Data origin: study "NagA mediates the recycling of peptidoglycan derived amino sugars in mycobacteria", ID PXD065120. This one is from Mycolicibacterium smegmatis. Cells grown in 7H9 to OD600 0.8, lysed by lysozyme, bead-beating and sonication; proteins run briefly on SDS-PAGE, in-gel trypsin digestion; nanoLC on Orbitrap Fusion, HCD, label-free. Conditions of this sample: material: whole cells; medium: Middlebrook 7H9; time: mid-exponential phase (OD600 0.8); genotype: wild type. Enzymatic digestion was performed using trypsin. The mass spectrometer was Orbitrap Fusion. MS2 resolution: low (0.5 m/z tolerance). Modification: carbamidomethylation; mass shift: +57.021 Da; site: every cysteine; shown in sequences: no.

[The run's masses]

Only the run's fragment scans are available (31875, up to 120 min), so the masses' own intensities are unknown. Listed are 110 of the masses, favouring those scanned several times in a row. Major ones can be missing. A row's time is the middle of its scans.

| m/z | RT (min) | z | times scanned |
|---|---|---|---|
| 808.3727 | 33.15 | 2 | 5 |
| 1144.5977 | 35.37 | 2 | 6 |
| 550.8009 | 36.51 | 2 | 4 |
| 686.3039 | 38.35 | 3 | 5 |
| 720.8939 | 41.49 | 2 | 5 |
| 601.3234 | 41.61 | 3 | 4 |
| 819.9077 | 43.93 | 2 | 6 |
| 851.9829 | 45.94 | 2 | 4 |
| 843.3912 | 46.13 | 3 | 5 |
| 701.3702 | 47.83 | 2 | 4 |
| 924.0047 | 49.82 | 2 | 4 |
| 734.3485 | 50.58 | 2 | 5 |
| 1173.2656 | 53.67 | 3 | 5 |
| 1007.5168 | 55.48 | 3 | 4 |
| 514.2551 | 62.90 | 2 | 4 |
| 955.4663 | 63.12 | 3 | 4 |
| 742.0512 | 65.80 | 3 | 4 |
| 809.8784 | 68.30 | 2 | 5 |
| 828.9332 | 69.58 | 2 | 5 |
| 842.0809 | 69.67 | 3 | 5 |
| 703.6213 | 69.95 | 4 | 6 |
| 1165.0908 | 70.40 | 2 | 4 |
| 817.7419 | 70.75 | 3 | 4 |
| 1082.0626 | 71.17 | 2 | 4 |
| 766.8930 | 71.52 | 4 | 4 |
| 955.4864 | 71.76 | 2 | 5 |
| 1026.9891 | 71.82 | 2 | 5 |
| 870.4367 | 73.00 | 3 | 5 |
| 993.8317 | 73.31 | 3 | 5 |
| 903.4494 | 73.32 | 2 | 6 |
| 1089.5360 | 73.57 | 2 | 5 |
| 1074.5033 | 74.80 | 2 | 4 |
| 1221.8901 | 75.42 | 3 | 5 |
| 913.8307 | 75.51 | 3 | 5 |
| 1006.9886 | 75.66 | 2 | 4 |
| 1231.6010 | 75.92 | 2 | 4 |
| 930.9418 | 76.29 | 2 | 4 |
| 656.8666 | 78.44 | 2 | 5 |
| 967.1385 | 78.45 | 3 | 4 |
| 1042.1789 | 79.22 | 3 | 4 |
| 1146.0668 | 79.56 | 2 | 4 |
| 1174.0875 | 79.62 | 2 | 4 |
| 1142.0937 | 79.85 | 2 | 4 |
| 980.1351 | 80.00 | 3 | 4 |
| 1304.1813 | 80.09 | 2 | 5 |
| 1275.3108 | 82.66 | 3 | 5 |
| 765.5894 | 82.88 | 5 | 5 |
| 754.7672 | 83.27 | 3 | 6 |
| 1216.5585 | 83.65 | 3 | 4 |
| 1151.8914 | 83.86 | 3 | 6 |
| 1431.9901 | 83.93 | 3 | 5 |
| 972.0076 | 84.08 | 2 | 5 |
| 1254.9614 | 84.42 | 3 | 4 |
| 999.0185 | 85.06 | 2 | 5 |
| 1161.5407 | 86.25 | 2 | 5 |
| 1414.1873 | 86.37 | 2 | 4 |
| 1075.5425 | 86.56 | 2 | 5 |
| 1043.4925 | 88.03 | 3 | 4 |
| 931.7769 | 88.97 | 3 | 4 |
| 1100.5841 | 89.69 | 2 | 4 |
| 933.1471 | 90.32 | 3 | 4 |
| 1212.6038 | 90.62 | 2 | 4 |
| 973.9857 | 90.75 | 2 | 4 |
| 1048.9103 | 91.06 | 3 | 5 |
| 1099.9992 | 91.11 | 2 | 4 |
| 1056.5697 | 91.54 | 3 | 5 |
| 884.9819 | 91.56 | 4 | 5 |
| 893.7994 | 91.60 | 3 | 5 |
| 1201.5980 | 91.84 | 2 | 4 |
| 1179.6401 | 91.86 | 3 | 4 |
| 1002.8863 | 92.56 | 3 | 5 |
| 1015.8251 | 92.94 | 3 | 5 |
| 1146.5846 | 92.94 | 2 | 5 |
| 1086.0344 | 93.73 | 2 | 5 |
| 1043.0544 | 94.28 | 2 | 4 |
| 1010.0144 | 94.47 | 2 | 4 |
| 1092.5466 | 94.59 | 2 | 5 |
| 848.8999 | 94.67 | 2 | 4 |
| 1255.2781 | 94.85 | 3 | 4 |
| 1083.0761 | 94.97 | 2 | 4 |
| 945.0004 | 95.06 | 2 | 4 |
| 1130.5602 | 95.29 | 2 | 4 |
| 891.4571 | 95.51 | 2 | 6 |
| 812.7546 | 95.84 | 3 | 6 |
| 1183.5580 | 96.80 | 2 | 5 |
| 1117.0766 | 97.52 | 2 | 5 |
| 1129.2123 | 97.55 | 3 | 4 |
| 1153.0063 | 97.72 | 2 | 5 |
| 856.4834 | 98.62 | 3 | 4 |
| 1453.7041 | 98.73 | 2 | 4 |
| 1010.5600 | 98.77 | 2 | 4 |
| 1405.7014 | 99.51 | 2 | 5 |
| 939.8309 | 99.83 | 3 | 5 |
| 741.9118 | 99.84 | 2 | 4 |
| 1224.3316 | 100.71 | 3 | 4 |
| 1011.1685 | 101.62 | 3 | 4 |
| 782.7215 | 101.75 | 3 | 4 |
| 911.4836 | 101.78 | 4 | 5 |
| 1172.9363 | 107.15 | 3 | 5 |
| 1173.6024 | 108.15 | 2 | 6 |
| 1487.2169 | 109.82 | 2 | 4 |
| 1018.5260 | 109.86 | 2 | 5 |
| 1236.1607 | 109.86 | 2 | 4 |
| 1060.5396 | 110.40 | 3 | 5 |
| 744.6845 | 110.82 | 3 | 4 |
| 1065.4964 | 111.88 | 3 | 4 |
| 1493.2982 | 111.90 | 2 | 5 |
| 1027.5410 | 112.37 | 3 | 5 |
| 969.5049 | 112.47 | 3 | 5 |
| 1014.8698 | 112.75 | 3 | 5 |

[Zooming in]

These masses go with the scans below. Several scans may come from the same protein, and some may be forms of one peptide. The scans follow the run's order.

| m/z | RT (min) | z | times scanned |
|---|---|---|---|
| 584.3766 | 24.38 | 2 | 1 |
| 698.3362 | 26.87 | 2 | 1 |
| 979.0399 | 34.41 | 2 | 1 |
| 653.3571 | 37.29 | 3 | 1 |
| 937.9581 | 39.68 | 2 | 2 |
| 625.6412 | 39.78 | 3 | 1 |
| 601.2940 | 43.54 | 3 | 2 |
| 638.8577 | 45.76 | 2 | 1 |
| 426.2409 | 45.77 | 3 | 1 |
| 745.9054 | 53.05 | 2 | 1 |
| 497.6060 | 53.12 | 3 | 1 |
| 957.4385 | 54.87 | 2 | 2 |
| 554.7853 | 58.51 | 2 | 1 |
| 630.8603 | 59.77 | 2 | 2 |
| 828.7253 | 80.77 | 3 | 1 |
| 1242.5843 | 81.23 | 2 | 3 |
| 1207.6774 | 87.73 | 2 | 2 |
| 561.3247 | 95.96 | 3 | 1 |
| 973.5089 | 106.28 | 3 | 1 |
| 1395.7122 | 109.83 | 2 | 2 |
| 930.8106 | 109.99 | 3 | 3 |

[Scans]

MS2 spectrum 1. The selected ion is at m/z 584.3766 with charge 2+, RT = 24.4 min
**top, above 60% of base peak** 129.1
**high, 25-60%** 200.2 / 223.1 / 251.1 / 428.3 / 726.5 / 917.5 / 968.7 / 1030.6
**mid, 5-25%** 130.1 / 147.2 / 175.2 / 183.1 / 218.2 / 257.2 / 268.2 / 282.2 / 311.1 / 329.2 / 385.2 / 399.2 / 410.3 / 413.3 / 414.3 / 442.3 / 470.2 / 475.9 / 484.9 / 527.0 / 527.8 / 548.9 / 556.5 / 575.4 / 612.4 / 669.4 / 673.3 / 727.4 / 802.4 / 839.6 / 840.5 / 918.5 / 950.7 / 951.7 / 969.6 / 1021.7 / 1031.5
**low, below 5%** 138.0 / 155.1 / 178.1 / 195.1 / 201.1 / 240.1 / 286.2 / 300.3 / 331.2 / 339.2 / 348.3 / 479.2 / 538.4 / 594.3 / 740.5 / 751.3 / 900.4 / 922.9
Identified fragments: 147.2 -> y1, 218.2 -> y2, 331.2 -> y3, 428.3 -> y4, 556.5 -> y5, 669.4 -> y6, 726.5 -> y7, 839.6 -> y8, 968.7 -> y9, 484.9 -> y9^2, 548.9 -> y10^2, 200.2 -> b2, 329.2 -> b3, 442.3 -> b4, 612.4 -> b6, 740.5 -> b7, 950.7 -> b9, 1021.7 -> b10, 129.1 -> y1-H2O, 538.4 -> y5-H2O, 183.1 -> b2-NH3, 311.1 -> b3-H2O, 594.3 -> b6-H2O, 414.3 -> a4, 410.3 -> y4-H2O or b8-H2O^2, 475.9 -> b9^2 or y9-H2O^2, 575.4 -> p-H2O^2, 727.4 -> y7 iso1, 840.5 -> y8 iso1, 969.6 -> y9 iso1
Leading candidate: AKELGLKPIAK (99%)
Protein: Acyl-CoA dehydrogenase (MSMEG_5199, A0R2Q7)

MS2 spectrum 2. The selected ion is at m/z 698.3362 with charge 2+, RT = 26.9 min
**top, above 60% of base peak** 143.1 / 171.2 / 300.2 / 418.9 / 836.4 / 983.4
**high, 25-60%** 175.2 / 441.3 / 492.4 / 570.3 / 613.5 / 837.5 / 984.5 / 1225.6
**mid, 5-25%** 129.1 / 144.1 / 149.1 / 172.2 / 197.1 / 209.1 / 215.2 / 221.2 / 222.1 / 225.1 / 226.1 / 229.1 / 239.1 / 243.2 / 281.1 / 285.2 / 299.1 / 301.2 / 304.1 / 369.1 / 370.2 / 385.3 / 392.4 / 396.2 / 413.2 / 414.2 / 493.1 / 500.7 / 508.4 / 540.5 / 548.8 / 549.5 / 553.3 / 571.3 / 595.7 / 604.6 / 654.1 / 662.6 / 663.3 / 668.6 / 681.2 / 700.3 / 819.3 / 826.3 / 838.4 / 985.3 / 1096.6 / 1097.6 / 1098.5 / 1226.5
Identified fragments: 175.2 -> y1, 304.1 -> y2, 441.3 -> y3, 570.3 -> y4, 836.4 -> y6, 418.9 -> y6^2, 983.4 -> y7, 492.4 -> y7^2, 1096.6 -> y8, 548.8 -> y8^2, 1225.6 -> y9, 613.5 -> y9^2, 171.2 -> b2, 300.2 -> b3, 413.2 -> b4, 826.3 -> b7, 553.3 -> y4-NH3, 819.3 -> y6-NH3, 143.1 -> a2, 385.3 -> a4, 571.3 -> y4 iso1, 837.5 -> y6 iso1, 984.5 -> y7 iso1, 1097.6 -> y8 iso1, 1226.5 -> y9 iso1
Leading candidate: AVELFHEEHER (99%)
Protein: 5-oxoprolinase (ATP-hydrolyzing) (MSMEI_3879, I7G417)

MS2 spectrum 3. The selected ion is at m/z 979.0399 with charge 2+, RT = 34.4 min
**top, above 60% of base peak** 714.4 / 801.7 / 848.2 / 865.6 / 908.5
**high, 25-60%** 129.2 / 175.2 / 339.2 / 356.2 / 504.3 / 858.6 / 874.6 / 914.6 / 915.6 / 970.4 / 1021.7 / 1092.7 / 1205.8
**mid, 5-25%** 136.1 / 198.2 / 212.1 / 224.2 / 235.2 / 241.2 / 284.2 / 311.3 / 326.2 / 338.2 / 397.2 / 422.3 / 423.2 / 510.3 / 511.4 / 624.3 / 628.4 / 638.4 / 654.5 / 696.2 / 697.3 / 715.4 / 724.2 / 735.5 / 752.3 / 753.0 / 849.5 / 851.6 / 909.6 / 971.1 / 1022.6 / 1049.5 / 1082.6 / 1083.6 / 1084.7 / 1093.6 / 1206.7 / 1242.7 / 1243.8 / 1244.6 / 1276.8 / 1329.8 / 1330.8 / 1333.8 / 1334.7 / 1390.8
Identified fragments: 175.2 -> y1, 504.3 -> y6, 714.4 -> y8, 851.6 -> y9, 908.5 -> y10, 1021.7 -> y11, 1092.7 -> y12, 1205.8 -> y13, 1276.8 -> y14, 1333.8 -> y15, 1390.8 -> y16, 696.2 -> y16^2, 801.7 -> y18^2, 858.6 -> y19^2, 356.2 -> b3, 624.3 -> b6, 865.6 -> b9, 1049.5 -> b11, 1243.8 -> b13, 849.5 -> y19-H2O^2, 224.2 -> b2-H2O, 338.2 -> b3-H2O, 339.2 -> b3-NH3, 735.5 -> b8-NH3, 970.4 -> p-H2O^2, 715.4 -> y8 iso1, 909.6 -> y10 iso1, 1022.6 -> y11 iso1, 1093.6 -> y12 iso1, 1206.7 -> y13 iso1, 1244.6 -> b13 iso1, 1334.7 -> y15 iso1
Leading candidate: KLNPNGGAIALGHPLGGSGAR (99%)
Protein: Acyl-CoA dehydrogenase (MSMEG_5199, A0R2Q7)

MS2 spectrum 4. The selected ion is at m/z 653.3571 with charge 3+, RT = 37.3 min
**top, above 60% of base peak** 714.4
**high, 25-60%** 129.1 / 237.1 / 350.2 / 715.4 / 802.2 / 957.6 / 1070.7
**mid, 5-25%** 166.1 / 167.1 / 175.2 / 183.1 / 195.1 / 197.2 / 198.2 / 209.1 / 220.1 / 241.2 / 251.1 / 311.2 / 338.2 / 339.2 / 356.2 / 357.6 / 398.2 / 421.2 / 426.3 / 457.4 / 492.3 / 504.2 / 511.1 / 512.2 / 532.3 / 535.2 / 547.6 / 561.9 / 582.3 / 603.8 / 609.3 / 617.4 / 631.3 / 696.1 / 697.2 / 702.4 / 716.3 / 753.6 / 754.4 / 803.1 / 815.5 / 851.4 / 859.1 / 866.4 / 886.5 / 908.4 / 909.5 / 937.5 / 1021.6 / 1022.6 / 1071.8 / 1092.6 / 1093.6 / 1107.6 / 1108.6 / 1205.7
Compared with scan 3, this peptide measures about 0.98 Da heavier. Recurring here: scan 3's y6, y8, y9, y10, y11, y12, y13 and y16^2.
Identified fragments: 175.2 -> y1, 504.2 -> y6, 617.4 -> y7, 714.4 -> y8, 851.4 -> y9, 908.4 -> y10, 1021.6 -> y11, 1092.6 -> y12, 1205.7 -> y13, 603.8 -> y13^2, 696.1 -> y16^2, 753.6 -> y17^2, 802.2 -> y18^2, 535.2 -> y18^3, 859.1 -> y19^2, 356.2 -> b3, 866.4 -> b9, 937.5 -> b10, 1107.6 -> b12, 338.2 -> b3-H2O, 426.3 -> y9^2 or y14^3, 715.4 -> y8 iso1, 909.5 -> y10 iso1, 1093.6 -> y12 iso1, 1108.6 -> b12 iso1
Leading candidate: KLNPN[Deamidated]GGAIALGHPLGGSGAR (90%)
Protein: Acyl-CoA dehydrogenase (MSMEG_5199, A0R2Q7)

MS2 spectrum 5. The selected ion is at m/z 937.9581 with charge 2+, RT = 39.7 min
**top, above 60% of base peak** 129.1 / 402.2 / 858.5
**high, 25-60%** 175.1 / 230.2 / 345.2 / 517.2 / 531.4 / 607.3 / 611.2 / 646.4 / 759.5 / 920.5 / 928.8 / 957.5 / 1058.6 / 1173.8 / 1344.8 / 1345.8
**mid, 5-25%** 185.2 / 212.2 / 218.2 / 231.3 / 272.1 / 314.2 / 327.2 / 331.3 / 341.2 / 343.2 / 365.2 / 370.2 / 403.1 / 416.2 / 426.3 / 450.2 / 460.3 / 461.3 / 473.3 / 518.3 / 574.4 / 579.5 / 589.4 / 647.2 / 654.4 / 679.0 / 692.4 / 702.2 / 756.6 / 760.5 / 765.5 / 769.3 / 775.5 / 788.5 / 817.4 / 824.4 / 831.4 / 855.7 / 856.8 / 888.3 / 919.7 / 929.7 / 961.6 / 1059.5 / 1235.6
Identified fragments: 175.1 -> y1, 402.2 -> y4, 517.2 -> y5, 646.4 -> y6, 759.5 -> y7, 858.5 -> y8, 957.5 -> y9, 1058.6 -> y10, 1173.8 -> y11, 1344.8 -> y13, 230.2 -> b2, 416.2 -> b4, 531.4 -> b5, 702.2 -> b7, 817.4 -> b8, 212.2 -> b2-H2O, 327.2 -> b3-H2O or y3-H2O, 345.2 -> b3 or y3, 928.8 -> p-H2O^2, 403.1 -> y4 iso1, 518.3 -> y5 iso1, 760.5 -> y7 iso1, 1059.5 -> y10 iso1, 1345.8 -> y13 iso1
Leading candidate: TKDADGNDTVVLEDGGIR (99%)
Protein: Acyl-CoA dehydrogenase (MSMEG_5199, A0R2Q7)

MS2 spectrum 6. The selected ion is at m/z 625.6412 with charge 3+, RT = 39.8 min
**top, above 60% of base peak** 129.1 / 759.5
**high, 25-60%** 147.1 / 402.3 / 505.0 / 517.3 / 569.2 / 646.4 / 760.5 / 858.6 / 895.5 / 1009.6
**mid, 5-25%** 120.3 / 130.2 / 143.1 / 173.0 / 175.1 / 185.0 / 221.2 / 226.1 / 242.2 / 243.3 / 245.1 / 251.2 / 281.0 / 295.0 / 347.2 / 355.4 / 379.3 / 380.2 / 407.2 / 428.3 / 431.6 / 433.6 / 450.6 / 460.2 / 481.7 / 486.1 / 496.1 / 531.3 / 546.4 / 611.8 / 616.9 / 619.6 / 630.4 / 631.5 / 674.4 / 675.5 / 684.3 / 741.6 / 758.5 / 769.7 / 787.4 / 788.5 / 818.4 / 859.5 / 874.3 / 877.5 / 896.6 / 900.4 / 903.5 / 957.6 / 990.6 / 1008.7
The same neutral mass as scan 5, in a different charge state and at about the same time. Recurring here: scan 5's b5, y1, y4, y5, y6, y7, y8 and y9.
Identified fragments: 175.1 -> y1, 402.3 -> y4, 517.3 -> y5, 646.4 -> y6, 759.5 -> y7, 858.6 -> y8, 957.6 -> y9, 531.3 -> b5, 684.3 -> b7-H2O, 900.4 -> b9-H2O, 674.4 -> a7, 760.5 -> y7 iso1, 859.5 -> y8 iso1
Leading candidate: TKDADGNDTVVLEDGGIR (99%)
Protein: Acyl-CoA dehydrogenase (MSMEG_5199, A0R2Q7)

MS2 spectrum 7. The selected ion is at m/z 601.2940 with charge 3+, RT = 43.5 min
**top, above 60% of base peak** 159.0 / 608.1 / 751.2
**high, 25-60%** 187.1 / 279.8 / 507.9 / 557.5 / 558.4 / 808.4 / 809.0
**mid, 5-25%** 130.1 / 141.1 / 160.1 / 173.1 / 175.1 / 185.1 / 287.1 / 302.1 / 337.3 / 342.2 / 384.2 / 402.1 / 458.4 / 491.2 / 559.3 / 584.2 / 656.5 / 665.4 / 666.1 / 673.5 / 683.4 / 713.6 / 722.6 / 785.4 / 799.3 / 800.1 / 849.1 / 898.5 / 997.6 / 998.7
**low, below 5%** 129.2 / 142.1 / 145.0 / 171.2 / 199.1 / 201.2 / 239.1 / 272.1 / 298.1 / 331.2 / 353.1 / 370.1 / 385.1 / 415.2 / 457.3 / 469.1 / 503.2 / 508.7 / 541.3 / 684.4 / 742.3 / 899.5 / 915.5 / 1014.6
Identified fragments: 175.1 -> y1, 331.2 -> y2, 558.4 -> y5, 279.8 -> y5^2, 673.5 -> y6, 402.1 -> y7^2, 915.5 -> y8, 458.4 -> y8^2, 1014.6 -> y9, 507.9 -> y9^2, 557.5 -> y10^2, 608.1 -> y11^2, 665.4 -> y12^2, 722.6 -> y13^2, 751.2 -> y14^2, 808.4 -> y15^2, 187.1 -> b2, 302.1 -> b3, 541.3 -> y5-NH3, 785.4 -> y7-NH3, 898.5 -> y8-NH3, 997.6 -> y9-NH3, 159.0 -> a2, 656.5 -> y12-H2O^2 or y6-NH3, 559.3 -> y5 iso1, 899.5 -> y8-NH3 iso1, 998.7 -> y9-NH3 iso1
Leading candidate: DADGNDTVVLEDGGIRR (99%)
Protein: Acyl-CoA dehydrogenase (MSMEG_5199, A0R2Q7)

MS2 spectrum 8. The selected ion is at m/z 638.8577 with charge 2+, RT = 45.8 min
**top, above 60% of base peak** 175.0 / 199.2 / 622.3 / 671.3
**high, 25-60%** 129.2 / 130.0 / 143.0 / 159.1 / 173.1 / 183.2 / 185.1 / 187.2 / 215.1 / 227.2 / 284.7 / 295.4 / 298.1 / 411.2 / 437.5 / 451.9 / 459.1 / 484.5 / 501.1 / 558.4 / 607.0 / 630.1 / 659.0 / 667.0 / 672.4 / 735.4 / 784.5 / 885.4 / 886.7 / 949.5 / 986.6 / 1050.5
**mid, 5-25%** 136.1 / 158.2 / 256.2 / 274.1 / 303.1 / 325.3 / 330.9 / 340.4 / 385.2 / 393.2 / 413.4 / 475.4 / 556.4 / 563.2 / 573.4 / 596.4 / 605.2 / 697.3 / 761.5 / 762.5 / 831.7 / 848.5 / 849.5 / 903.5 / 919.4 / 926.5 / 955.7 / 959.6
Identified fragments: 175.0 -> y1, 459.1 -> y3, 622.3 -> y4, 735.4 -> y5, 848.5 -> y6, 949.5 -> y7, 475.4 -> y7^2, 1050.5 -> y8, 227.2 -> b2, 955.7 -> b8, 605.2 -> y4-NH3, 199.2 -> a2, 630.1 -> p-H2O^2, 136.1 -> Y immonium
Leading candidate: ILTTLLYHM[Oxidation]R (99%)
Protein: Acyl-CoA dehydrogenase (MSMEG_5199, A0R2Q7)

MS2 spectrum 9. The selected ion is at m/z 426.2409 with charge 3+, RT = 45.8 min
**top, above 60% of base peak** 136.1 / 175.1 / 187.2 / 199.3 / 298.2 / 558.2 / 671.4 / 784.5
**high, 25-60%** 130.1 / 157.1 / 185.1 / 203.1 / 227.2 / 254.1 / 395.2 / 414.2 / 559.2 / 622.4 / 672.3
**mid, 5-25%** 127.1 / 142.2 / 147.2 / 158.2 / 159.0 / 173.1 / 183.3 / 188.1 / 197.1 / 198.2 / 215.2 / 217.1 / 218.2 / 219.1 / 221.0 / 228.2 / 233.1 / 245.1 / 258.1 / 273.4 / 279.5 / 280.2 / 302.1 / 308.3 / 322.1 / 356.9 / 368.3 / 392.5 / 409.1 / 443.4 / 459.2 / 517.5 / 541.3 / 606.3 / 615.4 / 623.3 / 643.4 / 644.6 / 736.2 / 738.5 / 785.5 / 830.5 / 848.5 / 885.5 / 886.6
The same neutral mass as scan 8, in a different charge state and at about the same time. Shared peaks include that scan's b2, y1, y3, y4 and y6.
Identified fragments: 175.1 -> y1, 322.1 -> y2, 459.2 -> y3, 622.4 -> y4, 368.3 -> y5^2, 848.5 -> y6, 227.2 -> b2, 157.1 -> y1-H2O, 199.3 -> a2, 136.1 -> Y immonium, 623.3 -> y4 iso1
Leading candidate: ILTTLLYHM[Oxidation]R (98%)
Protein: Acyl-CoA dehydrogenase (MSMEG_5199, A0R2Q7)

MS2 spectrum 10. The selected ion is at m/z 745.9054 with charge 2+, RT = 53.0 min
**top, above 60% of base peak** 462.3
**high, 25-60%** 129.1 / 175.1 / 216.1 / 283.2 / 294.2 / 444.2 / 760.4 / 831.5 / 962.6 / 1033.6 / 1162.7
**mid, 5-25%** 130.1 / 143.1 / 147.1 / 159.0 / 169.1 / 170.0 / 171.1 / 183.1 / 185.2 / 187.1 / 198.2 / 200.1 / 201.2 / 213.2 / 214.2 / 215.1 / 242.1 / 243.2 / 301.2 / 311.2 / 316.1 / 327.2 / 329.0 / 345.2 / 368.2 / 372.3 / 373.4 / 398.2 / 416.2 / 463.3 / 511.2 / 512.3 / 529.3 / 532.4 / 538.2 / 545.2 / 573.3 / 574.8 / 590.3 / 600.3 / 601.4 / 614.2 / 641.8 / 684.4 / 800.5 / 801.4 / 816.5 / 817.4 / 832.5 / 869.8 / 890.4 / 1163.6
Identified fragments: 147.1 -> y1, 294.2 -> y2, 462.3 -> y4, 590.3 -> y5, 760.4 -> y7, 831.5 -> y8, 416.2 -> y8^2, 962.6 -> y9, 1033.6 -> y10, 1162.7 -> y11, 216.1 -> b3, 329.0 -> b4, 529.3 -> b6, 129.1 -> y1-H2O, 444.2 -> y4-H2O, 311.2 -> b4-H2O, 511.2 -> b6-H2O, 301.2 -> a4, 463.3 -> y4 iso1, 832.5 -> y8 iso1, 1163.6 -> y11 iso1
Leading candidate: GGTIEAMAGIKPAFK (99%)
Protein: Acyl-CoA dehydrogenase (MSMEG_5199, A0R2Q7)

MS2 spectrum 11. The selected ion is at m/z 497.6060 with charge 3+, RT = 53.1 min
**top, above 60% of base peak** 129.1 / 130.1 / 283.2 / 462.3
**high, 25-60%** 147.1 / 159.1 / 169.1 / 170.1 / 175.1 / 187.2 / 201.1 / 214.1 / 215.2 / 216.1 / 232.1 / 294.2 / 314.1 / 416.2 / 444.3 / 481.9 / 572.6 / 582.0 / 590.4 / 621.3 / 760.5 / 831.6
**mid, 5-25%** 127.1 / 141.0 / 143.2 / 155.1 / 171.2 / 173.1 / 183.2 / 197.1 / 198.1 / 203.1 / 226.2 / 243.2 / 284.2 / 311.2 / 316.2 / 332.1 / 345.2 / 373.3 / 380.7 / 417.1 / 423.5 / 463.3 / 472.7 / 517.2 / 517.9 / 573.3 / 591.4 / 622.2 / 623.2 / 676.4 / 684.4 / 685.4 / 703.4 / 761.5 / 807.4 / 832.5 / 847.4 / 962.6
The same neutral mass as scan 10, at another charge and at about the same time. The peaks in common include that scan's y1, y2, y4, y5, y7, y8, y8^2 and y9.
Identified fragments: 147.1 -> y1, 294.2 -> y2, 183.2 -> y3^2, 462.3 -> y4, 590.4 -> y5, 703.4 -> y6, 760.5 -> y7, 380.7 -> y7^2, 831.6 -> y8, 416.2 -> y8^2, 962.6 -> y9, 481.9 -> y9^2, 582.0 -> y11^2, 216.1 -> b3, 129.1 -> y1-H2O, 444.3 -> y4-H2O, 685.4 -> y6-H2O, 311.2 -> b4-H2O, 463.3 -> y4 iso1, 591.4 -> y5 iso1, 761.5 -> y7 iso1, 832.5 -> y8 iso1
Leading candidate: GGTIEAMAGIKPAFK (99%)
Protein: Acyl-CoA dehydrogenase (MSMEG_5199, A0R2Q7)

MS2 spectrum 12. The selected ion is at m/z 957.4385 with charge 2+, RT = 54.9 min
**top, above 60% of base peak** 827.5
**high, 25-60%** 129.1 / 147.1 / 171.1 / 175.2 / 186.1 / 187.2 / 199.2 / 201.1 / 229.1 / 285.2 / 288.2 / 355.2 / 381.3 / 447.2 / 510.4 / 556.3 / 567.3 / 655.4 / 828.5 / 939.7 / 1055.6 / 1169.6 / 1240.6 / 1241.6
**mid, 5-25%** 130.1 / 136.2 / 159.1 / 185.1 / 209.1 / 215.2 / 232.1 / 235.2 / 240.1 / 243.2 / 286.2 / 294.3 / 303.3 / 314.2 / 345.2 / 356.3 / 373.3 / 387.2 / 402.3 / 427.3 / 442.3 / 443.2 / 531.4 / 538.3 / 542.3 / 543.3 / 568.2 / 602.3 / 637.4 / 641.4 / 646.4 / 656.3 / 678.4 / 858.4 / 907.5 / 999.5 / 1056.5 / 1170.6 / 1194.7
Identified fragments: 147.1 -> y1, 294.3 -> y2, 381.3 -> y3, 510.4 -> y4, 567.3 -> y5, 827.5 -> y7, 1055.6 -> y10, 1169.6 -> y11, 1240.6 -> y12, 858.4 -> y17^2, 199.2 -> b2, 387.2 -> b4, 129.1 -> y1-H2O, 543.3 -> b6-H2O, 171.1 -> a2, 646.4 -> a7, 136.2 -> Y immonium, 568.2 -> y5 iso1, 828.5 -> y7 iso1, 1056.5 -> y10 iso1, 1170.6 -> y11 iso1
Leading candidate: TPMGSSLANGGNPYGESFK (99%)
Protein: Acyl-CoA dehydrogenase (MSMEG_5199, A0R2Q7)

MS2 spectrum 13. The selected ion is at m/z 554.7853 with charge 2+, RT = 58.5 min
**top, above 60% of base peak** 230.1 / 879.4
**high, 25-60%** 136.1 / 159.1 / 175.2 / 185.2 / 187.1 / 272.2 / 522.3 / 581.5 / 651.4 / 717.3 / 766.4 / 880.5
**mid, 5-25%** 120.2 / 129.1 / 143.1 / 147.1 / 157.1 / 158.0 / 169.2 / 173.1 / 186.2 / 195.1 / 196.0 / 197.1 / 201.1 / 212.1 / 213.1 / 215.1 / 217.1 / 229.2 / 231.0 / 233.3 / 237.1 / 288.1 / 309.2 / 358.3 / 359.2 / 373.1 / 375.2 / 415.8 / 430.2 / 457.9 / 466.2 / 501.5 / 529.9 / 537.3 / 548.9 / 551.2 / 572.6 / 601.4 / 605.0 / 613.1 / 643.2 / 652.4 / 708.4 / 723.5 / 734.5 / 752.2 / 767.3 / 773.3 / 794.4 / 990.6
Identified fragments: 175.2 -> y1, 288.1 -> y2, 375.2 -> y3, 522.3 -> y4, 651.4 -> y5, 766.4 -> y6, 879.4 -> y7, 230.1 -> b2, 157.1 -> y1-H2O, 212.1 -> b2-H2O, 717.3 -> b6-NH3, 430.2 -> a4, 120.2 -> F immonium, 652.4 -> y5 iso1, 767.3 -> y6 iso1, 880.5 -> y7 iso1
Leading candidate: TQLDEFSLR (99%)
Protein: Acyl-CoA dehydrogenase (MSMEG_5199, A0R2Q7)

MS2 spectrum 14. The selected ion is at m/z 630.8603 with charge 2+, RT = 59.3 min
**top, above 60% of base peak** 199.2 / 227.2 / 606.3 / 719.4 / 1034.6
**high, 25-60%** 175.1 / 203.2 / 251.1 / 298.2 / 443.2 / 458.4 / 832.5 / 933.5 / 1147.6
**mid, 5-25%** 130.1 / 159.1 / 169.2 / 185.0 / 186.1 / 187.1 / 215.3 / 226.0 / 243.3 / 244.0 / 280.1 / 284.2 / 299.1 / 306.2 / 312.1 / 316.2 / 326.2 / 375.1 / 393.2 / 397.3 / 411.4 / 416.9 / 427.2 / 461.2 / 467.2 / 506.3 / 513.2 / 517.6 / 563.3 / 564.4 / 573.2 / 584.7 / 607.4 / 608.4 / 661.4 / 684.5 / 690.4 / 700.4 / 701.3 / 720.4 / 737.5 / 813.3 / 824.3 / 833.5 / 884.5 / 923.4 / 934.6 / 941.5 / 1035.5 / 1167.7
Relative to scan 8, the neutral mass is about 15.99 Da lighter. Recurring here: that scan's b2 and y1. Shifted by that mass: scan 8's y3 to 443.2, y4 to 606.3, y5 to 719.4, y6 to 832.5, y7 to 933.5.
Identified fragments: 175.1 -> y1, 306.2 -> y2, 443.2 -> y3, 606.3 -> y4, 719.4 -> y5, 832.5 -> y6, 416.9 -> y6^2, 933.5 -> y7, 1034.6 -> y8, 1147.6 -> y9, 227.2 -> b2, 199.2 -> a2, 607.4 -> y4 iso1, 720.4 -> y5 iso1, 833.5 -> y6 iso1, 934.6 -> y7 iso1, 1035.5 -> y8 iso1
Leading candidate: ILTTLLYHMR (99%)
Protein: Acyl-CoA dehydrogenase (MSMEG_5199, A0R2Q7)

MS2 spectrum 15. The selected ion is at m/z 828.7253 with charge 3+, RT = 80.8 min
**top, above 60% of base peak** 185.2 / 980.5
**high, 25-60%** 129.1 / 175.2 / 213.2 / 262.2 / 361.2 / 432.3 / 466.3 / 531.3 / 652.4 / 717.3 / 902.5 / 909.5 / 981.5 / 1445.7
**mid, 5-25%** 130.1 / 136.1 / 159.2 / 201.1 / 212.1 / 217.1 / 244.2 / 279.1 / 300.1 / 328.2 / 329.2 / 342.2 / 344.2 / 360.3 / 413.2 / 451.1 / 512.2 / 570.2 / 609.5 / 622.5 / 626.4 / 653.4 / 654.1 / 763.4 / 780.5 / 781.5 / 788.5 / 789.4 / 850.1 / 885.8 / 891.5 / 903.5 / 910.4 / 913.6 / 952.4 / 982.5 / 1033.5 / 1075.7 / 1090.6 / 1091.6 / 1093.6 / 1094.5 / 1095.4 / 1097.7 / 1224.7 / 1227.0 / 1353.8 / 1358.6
Identified fragments: 175.2 -> y1, 262.2 -> y2, 466.3 -> y4, 652.4 -> y5, 780.5 -> y6, 909.5 -> y7, 980.5 -> y8, 1093.6 -> y9, 1224.7 -> y10, 279.1 -> b2, 360.3 -> b6^2, 788.5 -> b15^2, 244.2 -> y2-H2O, 763.4 -> y6-NH3, 891.5 -> y7-H2O, 136.1 -> Y immonium, 159.2 -> W immonium, 910.4 -> y7 iso1, 981.5 -> y8 iso1
Leading candidate: YDKTPNQGVGAEMIAEQWGFSR (99%)
Protein: Acyl-CoA dehydrogenase (MSMEG_5199, A0R2Q7)

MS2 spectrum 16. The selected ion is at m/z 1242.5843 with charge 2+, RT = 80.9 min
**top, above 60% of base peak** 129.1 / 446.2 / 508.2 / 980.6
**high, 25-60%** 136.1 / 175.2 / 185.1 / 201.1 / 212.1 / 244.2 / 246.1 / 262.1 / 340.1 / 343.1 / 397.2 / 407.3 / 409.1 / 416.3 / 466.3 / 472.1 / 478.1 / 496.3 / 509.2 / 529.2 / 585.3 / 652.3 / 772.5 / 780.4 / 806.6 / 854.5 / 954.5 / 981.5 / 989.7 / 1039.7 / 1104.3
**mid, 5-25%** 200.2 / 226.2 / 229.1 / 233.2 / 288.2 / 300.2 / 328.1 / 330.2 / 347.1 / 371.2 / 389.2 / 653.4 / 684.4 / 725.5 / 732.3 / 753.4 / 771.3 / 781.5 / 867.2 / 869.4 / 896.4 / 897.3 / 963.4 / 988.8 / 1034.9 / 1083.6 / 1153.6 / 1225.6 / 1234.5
Same neutral mass as scan 15, at another charge and at about the same time. The peaks in common include scan 15's y1, y2, y4, y5, y6 and y8.
Identified fragments: 175.2 -> y1, 262.1 -> y2, 409.1 -> y3, 466.3 -> y4, 652.3 -> y5, 780.4 -> y6, 980.6 -> y8, 1039.7 -> y19^2, 407.3 -> b3, 508.2 -> b4, 244.2 -> y2-H2O, 963.4 -> y8-NH3, 389.2 -> b3-H2O, 509.2 -> b4 iso1, 653.4 -> y5 iso1, 781.5 -> y6 iso1, 981.5 -> y8 iso1
Leading candidate: YDKTPNQGVGAEMIAEQWGFSR (90%)
Protein: Acyl-CoA dehydrogenase (MSMEG_5199, A0R2Q7)

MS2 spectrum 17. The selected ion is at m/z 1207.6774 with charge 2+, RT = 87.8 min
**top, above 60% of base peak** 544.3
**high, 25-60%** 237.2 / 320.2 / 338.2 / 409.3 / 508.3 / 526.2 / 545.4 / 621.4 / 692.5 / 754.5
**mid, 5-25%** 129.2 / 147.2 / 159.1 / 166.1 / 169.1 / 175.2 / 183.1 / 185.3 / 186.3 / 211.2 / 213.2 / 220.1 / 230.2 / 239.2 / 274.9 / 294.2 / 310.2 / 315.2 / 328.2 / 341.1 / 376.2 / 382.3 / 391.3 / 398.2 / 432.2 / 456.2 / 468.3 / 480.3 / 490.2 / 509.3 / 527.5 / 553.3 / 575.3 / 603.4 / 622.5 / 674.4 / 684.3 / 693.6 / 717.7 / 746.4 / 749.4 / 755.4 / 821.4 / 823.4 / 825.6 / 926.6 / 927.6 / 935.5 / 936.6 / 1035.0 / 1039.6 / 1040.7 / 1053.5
Identified fragments: 147.2 -> y1, 376.2 -> y3, 544.3 -> y5, 754.5 -> y7, 825.6 -> y8, 926.6 -> y9, 1039.6 -> y10, 237.2 -> b2, 338.2 -> b3, 409.3 -> b4, 508.3 -> b5, 621.4 -> b6, 692.5 -> b7, 749.4 -> b8, 935.5 -> b10, 129.2 -> y1-H2O, 320.2 -> b3-H2O, 391.3 -> b4-H2O, 490.2 -> b5-H2O, 603.4 -> b6-H2O, 674.4 -> b7-H2O, 310.2 -> a3, 480.3 -> a5, 545.4 -> y5 iso1, 622.5 -> b6 iso1, 693.6 -> b7 iso1, 755.4 -> y7 iso1, 936.6 -> b10 iso1
Leading candidate: VHTAVLAGADPVIMLTAPIPATQK (99%)
Protein: Acyl-CoA dehydrogenase (MSMEG_5199, A0R2Q7)

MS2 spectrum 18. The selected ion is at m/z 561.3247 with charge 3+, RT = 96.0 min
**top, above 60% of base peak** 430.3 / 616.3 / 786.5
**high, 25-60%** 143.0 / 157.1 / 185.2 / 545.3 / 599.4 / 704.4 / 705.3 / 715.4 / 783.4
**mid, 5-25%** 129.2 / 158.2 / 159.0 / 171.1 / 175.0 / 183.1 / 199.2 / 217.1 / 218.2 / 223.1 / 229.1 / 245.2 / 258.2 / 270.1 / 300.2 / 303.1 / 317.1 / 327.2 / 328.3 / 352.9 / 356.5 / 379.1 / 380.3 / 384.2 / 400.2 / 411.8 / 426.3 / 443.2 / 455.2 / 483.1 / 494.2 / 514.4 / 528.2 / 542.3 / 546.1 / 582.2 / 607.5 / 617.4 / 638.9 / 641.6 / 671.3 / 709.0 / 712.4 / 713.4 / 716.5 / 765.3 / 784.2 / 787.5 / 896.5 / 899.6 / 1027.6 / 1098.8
Identified fragments: 175.0 -> y1, 317.1 -> y3, 430.3 -> y4, 545.3 -> y5, 616.3 -> y6, 715.4 -> y7, 786.5 -> y8, 899.6 -> y9, 1027.6 -> y11, 514.4 -> y11^2, 185.2 -> b2, 400.2 -> b5, 712.4 -> b9, 783.4 -> b10, 896.5 -> b11, 229.1 -> y2-NH3, 157.1 -> a2 or y1-H2O, 546.1 -> y5 iso1, 617.4 -> y6 iso1, 713.4 -> b9 iso1, 716.5 -> y7 iso1, 784.2 -> b10 iso1, 787.5 -> y8 iso1
Leading candidate: LAASGIAAGAIAVADIAAR (99%)
Protein: 5-oxoprolinase (ATP-hydrolyzing) (MSMEI_3879, I7G417)

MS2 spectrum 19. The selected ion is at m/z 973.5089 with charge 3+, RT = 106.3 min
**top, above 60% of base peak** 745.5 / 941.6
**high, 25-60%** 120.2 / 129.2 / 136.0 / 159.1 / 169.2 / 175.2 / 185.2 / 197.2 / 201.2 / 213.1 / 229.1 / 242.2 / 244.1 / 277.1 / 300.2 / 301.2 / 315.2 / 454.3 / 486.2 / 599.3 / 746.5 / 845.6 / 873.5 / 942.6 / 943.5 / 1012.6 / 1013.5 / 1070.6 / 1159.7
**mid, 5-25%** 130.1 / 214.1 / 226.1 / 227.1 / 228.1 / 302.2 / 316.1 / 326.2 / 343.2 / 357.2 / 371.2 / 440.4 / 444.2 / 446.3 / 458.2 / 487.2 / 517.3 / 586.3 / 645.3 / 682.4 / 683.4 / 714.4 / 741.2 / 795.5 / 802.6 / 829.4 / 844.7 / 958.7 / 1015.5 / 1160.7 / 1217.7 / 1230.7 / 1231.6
Identified fragments: 446.3 -> y3, 517.3 -> y4, 745.5 -> y6, 941.6 -> y8, 1012.6 -> y9, 1159.7 -> y10, 1230.7 -> y11, 586.3 -> b6, 829.4 -> b8, 1070.6 -> b11, 1217.7 -> b12, 129.2 -> y1-H2O, 242.2 -> y2-H2O, 120.2 -> F immonium, 159.1 -> W immonium, 746.5 -> y6 iso1, 1160.7 -> y10 iso1
Leading candidate: KSGLSLDQIGAFEVNEAFAPVPMAWLK (99%)
Protein: Acyl-CoA dehydrogenase (MSMEG_5199, A0R2Q7)

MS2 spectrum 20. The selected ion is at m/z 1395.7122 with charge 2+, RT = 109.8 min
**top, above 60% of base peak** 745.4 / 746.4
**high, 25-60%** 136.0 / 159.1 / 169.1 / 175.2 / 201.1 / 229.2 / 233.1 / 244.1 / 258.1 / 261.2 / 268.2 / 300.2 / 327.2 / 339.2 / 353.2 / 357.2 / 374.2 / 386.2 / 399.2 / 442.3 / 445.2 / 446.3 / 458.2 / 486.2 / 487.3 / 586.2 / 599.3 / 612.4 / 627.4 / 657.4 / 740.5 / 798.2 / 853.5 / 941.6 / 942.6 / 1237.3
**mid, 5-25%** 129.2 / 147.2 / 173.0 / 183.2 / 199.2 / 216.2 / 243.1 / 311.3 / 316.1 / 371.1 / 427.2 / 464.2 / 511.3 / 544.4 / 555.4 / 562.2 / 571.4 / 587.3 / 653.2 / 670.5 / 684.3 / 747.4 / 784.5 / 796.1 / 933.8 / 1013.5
Relative to scan 19, this peptide measures about 128.10 Da lighter. The peaks in common include scan 19's y3, y6 and y8. Shifted by that mass: scan 19's b6 to 458.2 (b5 here).
Identified fragments: 147.2 -> y1, 446.3 -> y3, 745.4 -> y6, 941.6 -> y8, 258.1 -> b3, 458.2 -> b5, 129.2 -> y1-H2O, 243.1 -> y2-NH3, 327.2 -> b4-H2O, 684.3 -> b7-NH3, 853.5 -> b9-H2O, 159.1 -> W immonium
Leading candidate: SGLSLDQIGAFEVNEAFAPVPMAWLK (90%)
Protein: Acyl-CoA dehydrogenase (MSMEG_5199, A0R2Q7)

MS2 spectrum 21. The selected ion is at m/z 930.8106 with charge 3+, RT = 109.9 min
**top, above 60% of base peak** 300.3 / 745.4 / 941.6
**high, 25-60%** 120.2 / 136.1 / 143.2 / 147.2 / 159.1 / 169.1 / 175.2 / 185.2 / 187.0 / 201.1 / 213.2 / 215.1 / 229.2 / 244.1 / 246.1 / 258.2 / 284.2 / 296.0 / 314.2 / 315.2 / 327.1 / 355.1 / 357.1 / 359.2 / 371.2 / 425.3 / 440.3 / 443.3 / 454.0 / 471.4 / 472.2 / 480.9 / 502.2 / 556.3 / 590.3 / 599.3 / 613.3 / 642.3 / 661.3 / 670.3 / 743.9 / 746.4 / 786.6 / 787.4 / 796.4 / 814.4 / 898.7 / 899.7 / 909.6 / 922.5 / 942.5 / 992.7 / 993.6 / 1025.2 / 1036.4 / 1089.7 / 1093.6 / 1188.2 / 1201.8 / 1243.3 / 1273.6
The same neutral mass as scan 20, in a different charge state and at about the same time. The peaks in common include scan 20's b3, y1, y6 and y8.
Identified fragments: 147.2 -> y1, 745.4 -> y6, 941.6 -> y8, 471.4 -> y8^2, 258.2 -> b3, 814.4 -> b8, 1089.7 -> b11, 120.2 -> F immonium, 159.1 -> W immonium, 746.4 -> y6 iso1
Leading candidate: SGLSLDQIGAFEVNEAFAPVPMAWLK (90%)
Protein: Acyl-CoA dehydrogenase (MSMEG_5199, A0R2Q7)

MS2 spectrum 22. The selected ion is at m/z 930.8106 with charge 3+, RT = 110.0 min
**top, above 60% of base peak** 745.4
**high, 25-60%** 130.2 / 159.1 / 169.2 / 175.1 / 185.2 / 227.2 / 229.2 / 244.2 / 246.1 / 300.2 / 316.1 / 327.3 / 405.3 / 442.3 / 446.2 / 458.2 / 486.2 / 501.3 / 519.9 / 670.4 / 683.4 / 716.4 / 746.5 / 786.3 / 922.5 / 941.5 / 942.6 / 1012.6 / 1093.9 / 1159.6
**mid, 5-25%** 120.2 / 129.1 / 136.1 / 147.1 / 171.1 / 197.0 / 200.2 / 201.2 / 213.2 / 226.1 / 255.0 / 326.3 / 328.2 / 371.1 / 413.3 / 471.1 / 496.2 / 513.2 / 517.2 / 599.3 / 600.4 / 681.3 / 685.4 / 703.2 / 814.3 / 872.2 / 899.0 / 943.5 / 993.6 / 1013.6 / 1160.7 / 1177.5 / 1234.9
Same precursor as scan 21 and at about the same time. Shared peaks include that scan's b8, y1, y6 and y8.
Identified fragments: 147.1 -> y1, 446.2 -> y3, 517.2 -> y4, 745.4 -> y6, 941.5 -> y8, 1012.6 -> y9, 1159.6 -> y10, 458.2 -> b5, 814.3 -> b8, 716.4 -> b14^2, 129.1 -> y1-H2O, 683.4 -> b7-H2O, 159.1 -> W immonium, 746.5 -> y6 iso1, 1013.6 -> y9 iso1, 1160.7 -> y10 iso1
Leading candidate: SGLSLDQIGAFEVNEAFAPVPMAWLK (90%)
Protein: Acyl-CoA dehydrogenase (MSMEG_5199, A0R2Q7)

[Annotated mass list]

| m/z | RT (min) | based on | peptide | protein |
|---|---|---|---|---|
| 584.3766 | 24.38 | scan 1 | AKELGLKPIAK | Acyl-CoA dehydrogenase (A0R2Q7) |
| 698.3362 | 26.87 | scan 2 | AVELFHEEHER | 5-oxoprolinase (ATP-hydrolyzing) (I7G417) |
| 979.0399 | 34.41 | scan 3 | KLNPNGGAIALGHPLGGSGAR | Acyl-CoA dehydrogenase (A0R2Q7) |
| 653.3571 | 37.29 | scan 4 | KLNPN[Deamidated]GGAIALGHPLGGSGAR | Acyl-CoA dehydrogenase (A0R2Q7) |
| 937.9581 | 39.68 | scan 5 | TKDADGNDTVVLEDGGIR | Acyl-CoA dehydrogenase (A0R2Q7) |
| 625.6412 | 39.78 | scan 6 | TKDADGNDTVVLEDGGIR | Acyl-CoA dehydrogenase (A0R2Q7) |
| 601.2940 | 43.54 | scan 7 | DADGNDTVVLEDGGIRR | Acyl-CoA dehydrogenase (A0R2Q7) |
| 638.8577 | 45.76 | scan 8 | ILTTLLYHM[Oxidation]R | Acyl-CoA dehydrogenase (A0R2Q7) |
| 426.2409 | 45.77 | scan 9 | ILTTLLYHM[Oxidation]R | Acyl-CoA dehydrogenase (A0R2Q7) |
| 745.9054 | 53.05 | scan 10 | GGTIEAMAGIKPAFK | Acyl-CoA dehydrogenase (A0R2Q7) |
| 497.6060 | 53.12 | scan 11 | GGTIEAMAGIKPAFK | Acyl-CoA dehydrogenase (A0R2Q7) |
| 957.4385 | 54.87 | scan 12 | TPMGSSLANGGNPYGESFK | Acyl-CoA dehydrogenase (A0R2Q7) |
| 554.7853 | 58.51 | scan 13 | TQLDEFSLR | Acyl-CoA dehydrogenase (A0R2Q7) |
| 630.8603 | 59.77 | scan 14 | ILTTLLYHMR | Acyl-CoA dehydrogenase (A0R2Q7) |
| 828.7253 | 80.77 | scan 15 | YDKTPNQGVGAEMIAEQWGFSR | Acyl-CoA dehydrogenase (A0R2Q7) |
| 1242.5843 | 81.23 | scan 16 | YDKTPNQGVGAEMIAEQWGFSR | Acyl-CoA dehydrogenase (A0R2Q7) |
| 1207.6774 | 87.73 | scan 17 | VHTAVLAGADPVIMLTAPIPATQK | Acyl-CoA dehydrogenase (A0R2Q7) |
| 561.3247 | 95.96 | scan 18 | LAASGIAAGAIAVADIAAR | 5-oxoprolinase (ATP-hydrolyzing) (I7G417) |
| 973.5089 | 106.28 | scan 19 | KSGLSLDQIGAFEVNEAFAPVPMAWLK | Acyl-CoA dehydrogenase (A0R2Q7) |
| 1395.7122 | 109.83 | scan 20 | SGLSLDQIGAFEVNEAFAPVPMAWLK | Acyl-CoA dehydrogenase (A0R2Q7) |
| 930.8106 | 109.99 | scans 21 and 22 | SGLSLDQIGAFEVNEAFAPVPMAWLK | Acyl-CoA dehydrogenase (A0R2Q7) |

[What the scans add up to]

- Scans 1, 3, 4, 5, 6, 7, 8, 9, 10, 11, 12, 13, 14, 15, 16, 17, 19, 20, 21 and 22: 12 peptides of Acyl-CoA dehydrogenase (MSMEG_5199, A0R2Q7). These scans cover residues 122-140, 143-173, 196-229, 257-291, 295-321 and 329-359 of its 385 residues.
- Scans 2 and 18: 2 peptides of 5-oxoprolinase (ATP-hydrolyzing) (MSMEI_3879, I7G417). These scans cover residues 21-39 and 325-335 of its 446 residues.